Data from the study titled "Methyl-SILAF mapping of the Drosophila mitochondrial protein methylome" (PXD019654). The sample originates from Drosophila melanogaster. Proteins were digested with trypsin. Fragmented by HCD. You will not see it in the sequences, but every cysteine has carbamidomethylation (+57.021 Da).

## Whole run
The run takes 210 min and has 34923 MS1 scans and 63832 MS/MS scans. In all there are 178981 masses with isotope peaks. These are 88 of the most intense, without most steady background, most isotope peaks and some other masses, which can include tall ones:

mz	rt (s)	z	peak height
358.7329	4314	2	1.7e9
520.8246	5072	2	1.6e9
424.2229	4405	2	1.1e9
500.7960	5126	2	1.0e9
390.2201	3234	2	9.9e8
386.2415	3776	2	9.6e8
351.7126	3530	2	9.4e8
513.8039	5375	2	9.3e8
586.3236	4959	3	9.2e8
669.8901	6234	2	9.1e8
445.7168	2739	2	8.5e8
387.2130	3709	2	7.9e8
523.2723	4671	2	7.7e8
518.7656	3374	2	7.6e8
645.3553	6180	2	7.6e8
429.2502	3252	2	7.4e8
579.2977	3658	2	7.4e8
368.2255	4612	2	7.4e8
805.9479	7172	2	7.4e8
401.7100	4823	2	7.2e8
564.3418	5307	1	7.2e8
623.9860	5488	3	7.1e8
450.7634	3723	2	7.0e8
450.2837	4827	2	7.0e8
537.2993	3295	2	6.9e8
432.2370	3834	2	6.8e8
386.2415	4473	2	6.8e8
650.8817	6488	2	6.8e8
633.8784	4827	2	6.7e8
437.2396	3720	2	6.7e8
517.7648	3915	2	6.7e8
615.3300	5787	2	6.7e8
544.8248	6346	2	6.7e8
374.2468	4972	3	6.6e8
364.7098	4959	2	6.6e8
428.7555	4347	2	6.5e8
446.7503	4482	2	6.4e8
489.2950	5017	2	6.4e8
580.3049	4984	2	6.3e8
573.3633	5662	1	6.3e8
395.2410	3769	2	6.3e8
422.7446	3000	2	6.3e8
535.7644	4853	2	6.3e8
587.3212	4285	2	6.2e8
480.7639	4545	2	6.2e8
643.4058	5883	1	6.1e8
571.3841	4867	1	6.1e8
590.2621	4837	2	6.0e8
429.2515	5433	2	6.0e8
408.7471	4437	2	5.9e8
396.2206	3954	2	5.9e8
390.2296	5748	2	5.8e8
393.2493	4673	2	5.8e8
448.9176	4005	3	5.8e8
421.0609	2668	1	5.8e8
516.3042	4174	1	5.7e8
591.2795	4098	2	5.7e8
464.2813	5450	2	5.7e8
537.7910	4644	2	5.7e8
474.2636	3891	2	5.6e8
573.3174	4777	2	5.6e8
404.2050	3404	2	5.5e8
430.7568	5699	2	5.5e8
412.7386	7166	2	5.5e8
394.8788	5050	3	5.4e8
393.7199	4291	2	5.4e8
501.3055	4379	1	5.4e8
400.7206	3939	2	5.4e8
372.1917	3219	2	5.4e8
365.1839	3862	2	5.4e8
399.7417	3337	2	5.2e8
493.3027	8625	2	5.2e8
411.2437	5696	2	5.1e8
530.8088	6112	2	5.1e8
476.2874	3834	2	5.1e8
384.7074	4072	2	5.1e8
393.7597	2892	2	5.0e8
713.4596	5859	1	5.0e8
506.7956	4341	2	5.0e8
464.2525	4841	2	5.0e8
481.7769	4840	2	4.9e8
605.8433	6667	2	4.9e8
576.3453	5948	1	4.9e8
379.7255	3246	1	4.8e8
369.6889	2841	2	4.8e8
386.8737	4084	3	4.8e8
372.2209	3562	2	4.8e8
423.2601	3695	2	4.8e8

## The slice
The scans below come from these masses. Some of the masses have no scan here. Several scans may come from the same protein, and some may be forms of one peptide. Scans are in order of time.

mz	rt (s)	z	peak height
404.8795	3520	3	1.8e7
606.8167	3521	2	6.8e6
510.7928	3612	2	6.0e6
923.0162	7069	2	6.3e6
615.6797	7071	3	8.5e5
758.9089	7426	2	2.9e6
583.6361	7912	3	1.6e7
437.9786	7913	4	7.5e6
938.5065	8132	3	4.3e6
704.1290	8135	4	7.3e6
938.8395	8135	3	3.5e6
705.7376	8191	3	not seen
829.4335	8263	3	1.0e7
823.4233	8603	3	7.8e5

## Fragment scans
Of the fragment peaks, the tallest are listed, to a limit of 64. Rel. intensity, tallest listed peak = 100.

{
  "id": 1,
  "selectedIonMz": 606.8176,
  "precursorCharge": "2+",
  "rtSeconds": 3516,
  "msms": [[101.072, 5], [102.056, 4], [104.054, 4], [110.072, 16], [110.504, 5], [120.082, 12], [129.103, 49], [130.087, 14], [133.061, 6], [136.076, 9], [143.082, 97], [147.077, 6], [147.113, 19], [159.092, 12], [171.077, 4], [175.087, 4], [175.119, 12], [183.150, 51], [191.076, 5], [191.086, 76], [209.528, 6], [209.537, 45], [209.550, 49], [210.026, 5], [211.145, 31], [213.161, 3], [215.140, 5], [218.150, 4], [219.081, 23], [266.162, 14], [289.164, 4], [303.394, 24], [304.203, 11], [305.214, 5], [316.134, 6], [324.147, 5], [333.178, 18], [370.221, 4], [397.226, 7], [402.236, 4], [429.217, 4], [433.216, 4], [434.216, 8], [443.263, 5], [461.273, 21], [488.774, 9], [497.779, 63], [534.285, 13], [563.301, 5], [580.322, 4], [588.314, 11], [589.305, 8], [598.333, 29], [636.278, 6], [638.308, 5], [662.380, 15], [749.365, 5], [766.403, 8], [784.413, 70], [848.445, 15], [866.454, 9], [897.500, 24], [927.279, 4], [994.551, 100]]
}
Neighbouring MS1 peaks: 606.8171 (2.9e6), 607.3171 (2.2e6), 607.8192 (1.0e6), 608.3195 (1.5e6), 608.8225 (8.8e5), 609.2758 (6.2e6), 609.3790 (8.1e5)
Peak assignments:
ion	m/z
y1	147.113
y3	333.178
y4	461.273
y5	598.333
y6	784.413
y7	897.500
y8	994.551
y8 2+	497.779
y9 2+	563.301
b2	219.081
b3	316.134
b4	429.217
y1-H2O	129.103
y1-NH3	130.087
y4-H2O	443.263
y5-H2O	580.322
y6-H2O	766.403
y8-H2O 2+	488.774
a2	191.086
internal PL-CO	183.150
internal PL	211.145
internal HK	266.162
internal WH	324.147
internal PLW	397.226
internal PLWH	534.285
internal PLWHK	662.380
immonium E	102.056
immonium M	104.054
immonium H	110.072
immonium W	159.092
Potential peptides:
#1 SMPLWHKGEK	very strong
Protein: NADH dehydrogenase [ubiquinone] 1 alpha subcomplex subunit 9, mitochondrial (ND-39, Q9VPE2)

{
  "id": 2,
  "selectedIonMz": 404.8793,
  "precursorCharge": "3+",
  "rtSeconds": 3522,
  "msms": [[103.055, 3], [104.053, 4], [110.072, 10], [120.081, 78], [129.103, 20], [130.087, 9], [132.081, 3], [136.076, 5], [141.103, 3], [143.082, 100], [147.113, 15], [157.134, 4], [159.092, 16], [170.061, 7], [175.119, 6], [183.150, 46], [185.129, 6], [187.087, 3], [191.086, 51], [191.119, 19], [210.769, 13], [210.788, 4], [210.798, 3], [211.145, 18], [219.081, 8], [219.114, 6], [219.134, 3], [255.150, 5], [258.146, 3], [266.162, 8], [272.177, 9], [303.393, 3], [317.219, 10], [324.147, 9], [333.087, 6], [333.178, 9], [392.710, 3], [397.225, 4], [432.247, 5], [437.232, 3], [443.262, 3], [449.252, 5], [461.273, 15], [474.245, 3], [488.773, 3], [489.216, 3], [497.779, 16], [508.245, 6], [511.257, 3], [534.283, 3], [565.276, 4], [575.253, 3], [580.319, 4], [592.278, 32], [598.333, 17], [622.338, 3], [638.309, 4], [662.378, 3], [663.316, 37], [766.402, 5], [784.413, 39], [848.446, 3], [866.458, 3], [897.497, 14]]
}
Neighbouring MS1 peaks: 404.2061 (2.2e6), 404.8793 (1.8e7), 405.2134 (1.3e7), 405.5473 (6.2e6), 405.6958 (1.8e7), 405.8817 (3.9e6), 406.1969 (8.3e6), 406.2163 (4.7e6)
The same neutral mass as scan 1, in a different charge state and at about the same time. Shared peaks include that scan's b2, y1, y3, y4, y5, y6, y7 and y8 2+.
Peak assignments:
ion	m/z
y1	147.113
y3	333.178
y4	461.273
y5	598.333
y6	784.413
y6 2+	392.710
y7	897.497
y7 2+	449.252
y8 2+	497.779
b2	219.081
y1-H2O	129.103
y1-NH3	130.087
y2-H2O	258.146
y4-H2O	443.262
y5-H2O	580.319
y6-H2O	766.402
y8-H2O 2+	488.773
a2	191.086
internal PLW	397.225
internal LWH	437.232
internal PLWH	534.283
internal PLWHK	662.378
immonium M	104.053
immonium H	110.072
immonium W	159.092
Potential peptides:
#1 SMPLWHKGEK	very strong
Protein: NADH dehydrogenase [ubiquinone] 1 alpha subcomplex subunit 9, mitochondrial (ND-39, Q9VPE2)
Looks chimeric with: FACDGLK [z=2] - b2 219.114, y3 317.219, y4 432.247, y5 592.278, y6 663.316

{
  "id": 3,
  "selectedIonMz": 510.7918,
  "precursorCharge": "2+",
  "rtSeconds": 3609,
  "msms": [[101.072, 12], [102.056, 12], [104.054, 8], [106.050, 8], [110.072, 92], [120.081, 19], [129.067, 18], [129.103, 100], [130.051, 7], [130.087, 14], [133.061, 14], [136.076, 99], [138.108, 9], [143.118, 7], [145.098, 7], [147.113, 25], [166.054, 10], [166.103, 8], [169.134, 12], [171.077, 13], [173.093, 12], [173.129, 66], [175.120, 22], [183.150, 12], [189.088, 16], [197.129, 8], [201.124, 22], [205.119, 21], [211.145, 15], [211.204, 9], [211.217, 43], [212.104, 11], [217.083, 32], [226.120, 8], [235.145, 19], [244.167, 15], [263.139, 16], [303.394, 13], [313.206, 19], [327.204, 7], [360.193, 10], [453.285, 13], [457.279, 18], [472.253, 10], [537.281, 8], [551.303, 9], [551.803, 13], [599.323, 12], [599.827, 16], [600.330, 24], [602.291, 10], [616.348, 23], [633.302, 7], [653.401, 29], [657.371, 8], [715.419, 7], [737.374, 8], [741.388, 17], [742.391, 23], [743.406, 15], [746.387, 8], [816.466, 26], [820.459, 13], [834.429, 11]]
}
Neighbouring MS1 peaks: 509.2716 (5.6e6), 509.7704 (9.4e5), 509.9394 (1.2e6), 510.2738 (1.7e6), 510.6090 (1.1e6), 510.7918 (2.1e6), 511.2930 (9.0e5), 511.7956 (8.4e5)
Peak assignments:
ion	m/z
y1	106.050
y2	205.119
y7	820.459
b2	201.124
b4	457.279
b6	653.401
b6 2+	327.204
b7	816.466
a2	173.129
internal PVY	360.193
internal VKQP	453.285
immonium Q	101.072
immonium Y	136.076
Potential peptides:
#1 TVKQPVYVS	moderate
Protein: NADH dehydrogenase [ubiquinone] 1 alpha subcomplex subunit 9, mitochondrial (ND-39, Q9VPE2), if the peptide is right

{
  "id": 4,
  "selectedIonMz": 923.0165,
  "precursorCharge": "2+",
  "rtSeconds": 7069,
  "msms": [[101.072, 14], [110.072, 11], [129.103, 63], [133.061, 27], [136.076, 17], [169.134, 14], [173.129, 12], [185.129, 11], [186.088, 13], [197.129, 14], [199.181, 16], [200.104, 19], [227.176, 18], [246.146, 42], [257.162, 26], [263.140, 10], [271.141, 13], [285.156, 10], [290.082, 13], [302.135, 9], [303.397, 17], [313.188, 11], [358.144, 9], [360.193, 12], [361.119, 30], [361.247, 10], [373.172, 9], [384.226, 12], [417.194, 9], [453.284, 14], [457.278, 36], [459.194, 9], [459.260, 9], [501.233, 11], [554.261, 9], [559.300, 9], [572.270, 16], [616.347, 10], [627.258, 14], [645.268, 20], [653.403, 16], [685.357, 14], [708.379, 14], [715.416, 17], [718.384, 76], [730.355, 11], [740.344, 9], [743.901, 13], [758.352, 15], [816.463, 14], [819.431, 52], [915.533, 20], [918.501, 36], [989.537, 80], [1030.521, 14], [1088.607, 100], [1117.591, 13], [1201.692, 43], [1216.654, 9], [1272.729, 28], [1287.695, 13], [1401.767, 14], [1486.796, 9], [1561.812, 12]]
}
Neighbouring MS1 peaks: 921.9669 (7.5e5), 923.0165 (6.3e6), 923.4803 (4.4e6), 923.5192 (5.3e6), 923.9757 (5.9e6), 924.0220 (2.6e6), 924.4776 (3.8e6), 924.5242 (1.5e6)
Peak assignments:
ion	m/z
y1	133.061
y2	246.146
b4	457.278
b6	653.403
b7	816.463
b8	915.533
b10	1117.591
b10 2+	559.300
b11	1216.654
b12	1287.695
b13 2+	708.379
b14	1486.796
b14 2+	743.901
a2	173.129
internal AQA	271.141
internal VSD	302.135
internal QAI	313.188
internal PVY	360.193
internal SDVA	373.172
internal AQAI	384.226
internal VKQP	453.284
internal PVYV	459.260
immonium Q	101.072
immonium Y	136.076
Potential peptides:
#1 TVKQPVYVSDVAQAIIN	very strong
Protein: NADH dehydrogenase [ubiquinone] 1 alpha subcomplex subunit 9, mitochondrial (ND-39, Q9VPE2)

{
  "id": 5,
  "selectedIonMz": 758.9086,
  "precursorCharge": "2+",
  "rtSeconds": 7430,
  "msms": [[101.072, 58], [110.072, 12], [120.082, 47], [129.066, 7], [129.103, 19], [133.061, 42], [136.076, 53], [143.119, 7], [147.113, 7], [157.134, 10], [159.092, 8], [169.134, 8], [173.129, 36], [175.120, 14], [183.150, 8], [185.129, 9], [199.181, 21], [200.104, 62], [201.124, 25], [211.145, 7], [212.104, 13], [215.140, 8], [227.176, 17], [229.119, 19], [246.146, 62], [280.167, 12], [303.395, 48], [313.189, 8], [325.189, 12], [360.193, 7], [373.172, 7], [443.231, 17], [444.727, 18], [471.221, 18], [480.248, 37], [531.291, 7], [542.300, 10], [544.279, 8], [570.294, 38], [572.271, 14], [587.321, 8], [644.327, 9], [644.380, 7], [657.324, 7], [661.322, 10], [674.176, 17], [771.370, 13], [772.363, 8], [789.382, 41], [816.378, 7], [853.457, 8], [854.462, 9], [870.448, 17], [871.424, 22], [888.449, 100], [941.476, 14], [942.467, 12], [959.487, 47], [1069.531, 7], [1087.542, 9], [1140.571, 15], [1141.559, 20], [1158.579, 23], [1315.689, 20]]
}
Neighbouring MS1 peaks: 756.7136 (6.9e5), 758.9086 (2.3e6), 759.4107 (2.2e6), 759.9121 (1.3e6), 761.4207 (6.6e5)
Compared with scan 4, this peptide measures about 328.22 Da lighter. The peaks in common include scan 4's y1 and y2. Moved by the same mass: that scan's b6 to 325.189 (b3 here), b8 to 587.321 (b5 here), b10 to 789.382 (b7 here), b11 to 888.449 (b8 here), b12 to 959.487 (b9 here).
Peak assignments:
ion	m/z
y1	133.061
y2	246.146
b3	325.189
b5	587.321
b7	789.382
b8	888.449
b9	959.487
b10	1087.542
b11	1158.579
y2-NH3	229.119
b4-NH3	471.221
b5-NH3	570.294
b6-NH3	657.324
b7-H2O	771.370
b8-NH3	871.424
b9-H2O	941.476
b9-NH3	942.467
b10-H2O	1069.531
b11-H2O	1140.571
b11-NH3	1141.559
a1	101.072
internal AI-CO	157.134
internal AI	185.129
internal II-CO	199.181
internal AQ	200.104
internal II	227.176
internal QAI	313.189
internal PVY	360.193
internal SDVA	373.172
internal PVYVSD	661.322
immonium Y	136.076
Potential peptides:
#1 QPVYVSDVAQAIIN	very strong
Protein: NADH dehydrogenase [ubiquinone] 1 alpha subcomplex subunit 9, mitochondrial (ND-39, Q9VPE2)

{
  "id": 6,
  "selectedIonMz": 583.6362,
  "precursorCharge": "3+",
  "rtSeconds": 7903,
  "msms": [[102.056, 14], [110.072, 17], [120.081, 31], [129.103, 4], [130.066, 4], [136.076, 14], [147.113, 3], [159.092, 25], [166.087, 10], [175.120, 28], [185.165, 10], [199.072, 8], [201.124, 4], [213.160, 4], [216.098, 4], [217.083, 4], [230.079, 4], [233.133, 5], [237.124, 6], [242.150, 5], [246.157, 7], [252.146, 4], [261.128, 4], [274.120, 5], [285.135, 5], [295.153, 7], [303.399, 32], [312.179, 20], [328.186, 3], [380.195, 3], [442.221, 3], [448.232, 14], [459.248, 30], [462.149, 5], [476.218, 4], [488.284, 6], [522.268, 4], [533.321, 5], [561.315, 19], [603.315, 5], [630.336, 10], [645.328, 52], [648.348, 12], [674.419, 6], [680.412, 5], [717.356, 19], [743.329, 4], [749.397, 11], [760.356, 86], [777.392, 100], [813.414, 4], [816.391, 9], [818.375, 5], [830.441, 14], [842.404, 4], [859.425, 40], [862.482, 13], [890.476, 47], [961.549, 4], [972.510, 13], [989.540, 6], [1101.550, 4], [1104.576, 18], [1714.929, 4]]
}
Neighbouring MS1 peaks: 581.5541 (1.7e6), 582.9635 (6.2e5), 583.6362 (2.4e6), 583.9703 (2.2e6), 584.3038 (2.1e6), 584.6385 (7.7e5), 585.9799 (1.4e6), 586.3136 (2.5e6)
Peak assignments:
ion	m/z
y1	175.120
y2	312.179
y3	459.248
y4	645.328
y5	760.356
y6	859.425
y7	972.510
y8	1101.550
b3	448.232
b4	561.315
b5	648.348
b6	777.392
b7	890.476
b8	989.540
b9	1104.576
y2-NH3	295.153
y3-NH3	442.221
y5-NH3	743.329
y6-NH3	842.404
b5-H2O	630.336
b6-H2O 2+	380.195
a4	533.321
a6	749.397
a7	862.482
a8	961.549
internal LV-CO	185.165
internal SE-H2O	199.072
internal LS	201.124
internal LV	213.160
internal SE	217.083
internal QL	242.150
internal FH	285.135
internal LVD	328.186
immonium E	102.056
immonium H	110.072
immonium F	120.081
immonium Y	136.076
immonium W	159.092
Potential peptides:
#1 RYQLSELVDWFHR	very strong
Protein: NADH dehydrogenase [ubiquinone] 1 alpha subcomplex subunit 9, mitochondrial (ND-39, Q9VPE2)

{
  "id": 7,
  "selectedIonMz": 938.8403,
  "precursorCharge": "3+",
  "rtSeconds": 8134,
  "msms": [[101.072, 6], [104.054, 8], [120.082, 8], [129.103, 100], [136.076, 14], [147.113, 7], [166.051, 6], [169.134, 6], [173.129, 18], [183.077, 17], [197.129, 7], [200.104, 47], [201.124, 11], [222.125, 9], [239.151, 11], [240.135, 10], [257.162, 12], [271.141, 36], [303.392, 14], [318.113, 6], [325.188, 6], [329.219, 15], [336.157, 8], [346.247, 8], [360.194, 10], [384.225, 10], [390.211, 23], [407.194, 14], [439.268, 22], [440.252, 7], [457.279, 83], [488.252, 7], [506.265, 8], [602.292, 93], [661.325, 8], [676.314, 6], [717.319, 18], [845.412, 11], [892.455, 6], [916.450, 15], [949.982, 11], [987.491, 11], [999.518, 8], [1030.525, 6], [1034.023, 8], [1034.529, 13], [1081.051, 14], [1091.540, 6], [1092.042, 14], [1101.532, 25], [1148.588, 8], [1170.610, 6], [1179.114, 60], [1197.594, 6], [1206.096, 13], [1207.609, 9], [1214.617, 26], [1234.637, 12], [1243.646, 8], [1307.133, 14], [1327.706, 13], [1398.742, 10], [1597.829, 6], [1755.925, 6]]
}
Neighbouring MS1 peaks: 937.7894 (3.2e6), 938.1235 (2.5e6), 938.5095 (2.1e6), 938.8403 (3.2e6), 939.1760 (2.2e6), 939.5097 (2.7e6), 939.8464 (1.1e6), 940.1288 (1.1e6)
Peak assignments:
ion	m/z
y4	390.211
y6	602.292
y7	717.319
y8	845.412
y9	916.450
y10	987.491
y11	1101.532
y12	1214.617
y13	1327.706
y14	1398.742
y16	1597.829
y19 2+	949.982
y20 2+	999.518
y21 2+	1081.051
y23 2+	1179.114
b2	201.124
b3	329.219
b4	457.279
y12-NH3	1197.594
y23-NH3 2+	1170.610
y24-NH3 2+	1234.637
b4-H2O	439.268
b4-NH3	440.252
a2	173.129
internal PV-CO	169.134
internal PV	197.129
internal AQ	200.104
internal KQ	257.162
internal AQA	271.141
internal QPV	325.188
internal PVY	360.194
internal AQAI	384.225
internal QPVY	488.252
internal PVYVSD	661.325
immonium Q	101.072
immonium Y	136.076
Potential peptides:
#1 TVKQPVYVSDVAQAIINAAKDPDSAGR as its M+1 isotope	very strong
Protein: NADH dehydrogenase [ubiquinone] 1 alpha subcomplex subunit 9, mitochondrial (ND-39, Q9VPE2)

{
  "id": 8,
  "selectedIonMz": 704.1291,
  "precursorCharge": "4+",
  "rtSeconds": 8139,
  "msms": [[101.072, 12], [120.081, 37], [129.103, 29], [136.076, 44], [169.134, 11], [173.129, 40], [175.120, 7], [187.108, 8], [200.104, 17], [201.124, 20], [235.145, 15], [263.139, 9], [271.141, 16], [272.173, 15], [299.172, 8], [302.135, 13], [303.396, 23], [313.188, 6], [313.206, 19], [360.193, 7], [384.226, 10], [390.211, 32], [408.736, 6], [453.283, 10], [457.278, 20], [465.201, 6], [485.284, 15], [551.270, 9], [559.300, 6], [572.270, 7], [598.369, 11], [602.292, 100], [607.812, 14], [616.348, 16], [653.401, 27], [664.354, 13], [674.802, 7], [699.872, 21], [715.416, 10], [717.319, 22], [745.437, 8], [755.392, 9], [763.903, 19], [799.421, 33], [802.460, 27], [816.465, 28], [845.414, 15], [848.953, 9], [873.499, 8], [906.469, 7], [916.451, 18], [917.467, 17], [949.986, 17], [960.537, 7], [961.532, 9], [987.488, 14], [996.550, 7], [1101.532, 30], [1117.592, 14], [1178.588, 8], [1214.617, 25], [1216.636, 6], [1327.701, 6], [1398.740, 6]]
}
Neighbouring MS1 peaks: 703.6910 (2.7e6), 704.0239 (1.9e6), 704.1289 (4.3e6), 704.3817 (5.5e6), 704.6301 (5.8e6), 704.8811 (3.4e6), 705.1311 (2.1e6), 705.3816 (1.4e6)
Compared with scan 4, this peptide measures about 968.47 Da heavier. Shared peaks include scan 4's b4, b6, b7, b10 and b10 2+. Shifted by that mass: scan 4's y1 to 1101.532 (y11 here), y2 to 1214.617 (y12 here).
Peak assignments:
ion	m/z
y1	175.120
y4	390.211
y6	602.292
y7	717.319
y8	845.414
y9	916.451
y10	987.488
y11	1101.532
y11 2+	551.270
y12	1214.617
y12 2+	607.812
y13	1327.701
y13 2+	664.354
y14	1398.740
y14 2+	699.872
y15 2+	763.903
y16 2+	799.421
y17 2+	848.953
y18 2+	906.469
y19 2+	949.986
b2	201.124
b4	457.278
b6	653.401
b7	816.465
b7 2+	408.736
b10	1117.592
b10 2+	559.300
y15-NH3 2+	755.392
a2	173.129
internal VS	187.108
internal AQ	200.104
internal VY-CO	235.145
internal VY	263.139
internal AQA	271.141
internal VAQ	299.172
internal VSD	302.135
internal QAI	313.188
internal PVY	360.193
internal AQAI	384.226
internal VKQP	453.283
internal YVSD	465.201
immonium Q	101.072
immonium Y	136.076
Potential peptides:
#1 TVKQPVYVSDVAQAIINAAKDPDSAGR	very strong
Protein: NADH dehydrogenase [ubiquinone] 1 alpha subcomplex subunit 9, mitochondrial (ND-39, Q9VPE2)
Looks chimeric with: LSFPGGCLVGCSAGFLNVPR [z=3] - y2 272.173, y4 485.284, y5 598.369, y6 745.437, y7 802.460, y8 873.499

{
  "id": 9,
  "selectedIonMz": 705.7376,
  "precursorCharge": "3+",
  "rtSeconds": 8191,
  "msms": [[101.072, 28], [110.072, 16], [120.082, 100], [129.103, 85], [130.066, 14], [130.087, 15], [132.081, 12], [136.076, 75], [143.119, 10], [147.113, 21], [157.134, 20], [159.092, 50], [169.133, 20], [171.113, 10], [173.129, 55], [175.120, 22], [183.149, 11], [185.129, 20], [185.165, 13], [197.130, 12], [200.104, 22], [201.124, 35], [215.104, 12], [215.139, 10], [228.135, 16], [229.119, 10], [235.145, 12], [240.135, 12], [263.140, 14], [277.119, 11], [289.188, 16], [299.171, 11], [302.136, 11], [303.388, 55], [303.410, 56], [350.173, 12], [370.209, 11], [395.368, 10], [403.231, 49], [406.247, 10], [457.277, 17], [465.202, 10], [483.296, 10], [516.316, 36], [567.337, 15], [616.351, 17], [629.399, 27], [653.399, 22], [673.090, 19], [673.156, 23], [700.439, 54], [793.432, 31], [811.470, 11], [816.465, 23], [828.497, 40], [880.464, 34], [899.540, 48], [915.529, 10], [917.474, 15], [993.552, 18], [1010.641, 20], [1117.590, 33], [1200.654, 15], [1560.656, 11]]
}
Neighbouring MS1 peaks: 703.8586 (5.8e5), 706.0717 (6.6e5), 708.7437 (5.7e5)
Relative to scan 4, the neutral mass is about 270.17 Da heavier. Shared peaks include scan 4's b4, b6, b7, b8 and b10. Shifted by that mass: that scan's y1 to 403.231 (y4 here), y2 to 516.316 (y5 here).
Peak assignments:
ion	m/z
y1	147.113
y3	289.188
y4	403.231
y5	516.316
y6	629.399
y7	700.439
y8	828.497
y9	899.540
y12	1200.654
b2	201.124
b4	457.277
b6	653.399
b7	816.465
b8	915.529
b10	1117.590
y1-H2O	129.103
y1-NH3	130.087
y8-NH3	811.470
a2	173.129
internal VAQ	299.171
internal VSD	302.136
internal YVS	350.173
internal VAQA	370.209
internal YVSD	465.202
immonium Q	101.072
immonium Y	136.076
Potential peptides:
#1 TVKQPVYVSDVAQAIINAAK	very strong
Protein: NADH dehydrogenase [ubiquinone] 1 alpha subcomplex subunit 9, mitochondrial (ND-39, Q9VPE2)

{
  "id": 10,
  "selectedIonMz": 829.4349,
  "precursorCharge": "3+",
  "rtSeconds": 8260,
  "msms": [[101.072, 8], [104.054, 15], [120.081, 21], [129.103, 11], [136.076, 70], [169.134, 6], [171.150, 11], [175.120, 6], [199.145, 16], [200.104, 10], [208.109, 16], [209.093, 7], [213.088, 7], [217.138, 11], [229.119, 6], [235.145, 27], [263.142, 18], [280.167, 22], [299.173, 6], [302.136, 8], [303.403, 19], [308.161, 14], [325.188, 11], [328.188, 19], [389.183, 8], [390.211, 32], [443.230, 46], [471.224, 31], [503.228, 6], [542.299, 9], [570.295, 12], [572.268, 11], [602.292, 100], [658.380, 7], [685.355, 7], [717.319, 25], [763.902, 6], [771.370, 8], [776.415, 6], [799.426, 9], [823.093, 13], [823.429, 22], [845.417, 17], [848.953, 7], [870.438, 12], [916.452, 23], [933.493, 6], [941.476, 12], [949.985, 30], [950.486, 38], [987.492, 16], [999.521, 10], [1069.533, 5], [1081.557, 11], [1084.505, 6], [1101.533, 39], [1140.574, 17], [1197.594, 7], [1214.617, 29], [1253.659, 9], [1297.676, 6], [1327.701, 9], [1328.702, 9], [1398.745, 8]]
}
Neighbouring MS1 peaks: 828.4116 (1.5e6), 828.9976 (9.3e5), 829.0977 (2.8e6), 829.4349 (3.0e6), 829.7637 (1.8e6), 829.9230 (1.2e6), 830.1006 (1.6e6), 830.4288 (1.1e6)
Peak assignments:
ion	m/z
y1	175.120
y4	390.211
y6	602.292
y7	717.319
y8	845.417
y9	916.452
y10	987.492
y11	1101.533
y12	1214.617
y13	1327.701
y14	1398.745
y15 2+	763.902
y16 2+	799.426
y17 2+	848.953
y19 2+	949.985
y20 2+	999.521
b3	325.188
y11-NH3	1084.505
y12-NH3	1197.594
b2-H2O	208.109
b2-NH3	209.093
b3-NH3	308.161
b4-NH3	471.224
b5-NH3	570.295
b7-H2O	771.370
b8-H2O	870.438
b9-H2O	941.476
b10-H2O	1069.533
b11-H2O	1140.574
b12-H2O	1253.659
b18-H2O 2+	933.493
a1	101.072
prec-H2O 3+	823.093
prec-NH3 3+	823.429
internal AQ	200.104
internal DP	213.088
internal VY-CO	235.145
internal VY	263.142
internal VAQ	299.173
internal VSD	302.136
immonium Y	136.076
y19 2+ M+1	950.486
y13 M+1	1328.702
Potential peptides:
#1 QPVYVSDVAQAIINAAKDPDSAGR as its M+1 isotope	very strong
Protein: NADH dehydrogenase [ubiquinone] 1 alpha subcomplex subunit 9, mitochondrial (ND-39, Q9VPE2)

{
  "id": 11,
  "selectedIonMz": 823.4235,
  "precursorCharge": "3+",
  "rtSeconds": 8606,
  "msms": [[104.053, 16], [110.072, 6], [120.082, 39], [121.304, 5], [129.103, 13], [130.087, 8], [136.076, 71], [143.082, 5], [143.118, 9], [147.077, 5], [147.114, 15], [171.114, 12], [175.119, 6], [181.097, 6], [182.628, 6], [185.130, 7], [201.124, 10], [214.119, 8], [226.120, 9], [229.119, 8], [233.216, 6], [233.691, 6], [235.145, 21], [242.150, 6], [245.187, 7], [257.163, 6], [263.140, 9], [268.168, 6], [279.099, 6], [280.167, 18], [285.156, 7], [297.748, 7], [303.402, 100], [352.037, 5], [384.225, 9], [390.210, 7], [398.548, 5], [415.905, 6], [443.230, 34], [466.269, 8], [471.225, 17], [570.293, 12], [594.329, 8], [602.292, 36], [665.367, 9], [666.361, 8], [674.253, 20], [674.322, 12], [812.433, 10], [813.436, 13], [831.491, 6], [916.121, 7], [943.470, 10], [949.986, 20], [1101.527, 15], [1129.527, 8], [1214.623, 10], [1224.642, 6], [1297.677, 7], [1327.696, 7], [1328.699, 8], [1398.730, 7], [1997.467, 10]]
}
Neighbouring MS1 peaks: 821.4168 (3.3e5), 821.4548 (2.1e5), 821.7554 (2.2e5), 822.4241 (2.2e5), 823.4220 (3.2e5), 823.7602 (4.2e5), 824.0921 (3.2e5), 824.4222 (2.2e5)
Against scan 8, the neutral mass is about 345.24 Da lighter. Shared peaks include scan 8's y1, y4, y6, y11, y12, y13, y14 and y19 2+. Shifted by that mass: that scan's b7 to 471.225 (b4 here).
Peak assignments:
ion	m/z
y1	175.119
y4	390.210
y6	602.292
y11	1101.527
y12	1214.623
y13	1327.696
y14	1398.730
y19 2+	949.986
b4	471.225
b5	570.293
a2	181.097
a3	280.167
a4	443.230
internal AQAI	384.225
immonium Y	136.076
y13 M+1	1328.699
Potential peptides:
#1 (pyro)-QPVYVSDVAQAIINAAKDPDSAGR	strong
Protein: NADH dehydrogenase [ubiquinone] 1 alpha subcomplex subunit 9, mitochondrial (ND-39, Q9VPE2)

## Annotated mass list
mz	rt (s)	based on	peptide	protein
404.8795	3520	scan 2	SMPLWHKGEK	ND-39
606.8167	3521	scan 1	SMPLWHKGEK	ND-39
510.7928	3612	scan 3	TVKQPVYVS (uncertain)	ND-39, if the peptide is right
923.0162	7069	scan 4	TVKQPVYVSDVAQAIIN	ND-39
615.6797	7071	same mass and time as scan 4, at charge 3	TVKQPVYVSDVAQAIIN	ND-39
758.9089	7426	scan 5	QPVYVSDVAQAIIN	ND-39
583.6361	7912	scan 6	RYQLSELVDWFHR	ND-39
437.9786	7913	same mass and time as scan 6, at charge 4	RYQLSELVDWFHR	ND-39
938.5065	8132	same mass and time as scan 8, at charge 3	TVKQPVYVSDVAQAIINAAKDPDSAGR	ND-39
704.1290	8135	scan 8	TVKQPVYVSDVAQAIINAAKDPDSAGR	ND-39
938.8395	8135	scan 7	TVKQPVYVSDVAQAIINAAKDPDSAGR as its M+1 isotope	ND-39
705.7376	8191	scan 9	TVKQPVYVSDVAQAIINAAK	ND-39
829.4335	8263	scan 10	QPVYVSDVAQAIINAAKDPDSAGR as its M+1 isotope	ND-39
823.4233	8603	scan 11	(pyro)-QPVYVSDVAQAIINAAKDPDSAGR	ND-39

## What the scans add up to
- Scans 1, 2, 4, 5, 6, 7, 8, 9, 10 and 11: 7 peptides of NADH dehydrogenase [ubiquinone] 1 alpha subcomplex subunit 9, mitochondrial (ND-39, Q9VPE2). These scans cover residues 244-280 and 289-301 of its 416 residues. Scan 3 may belong here too.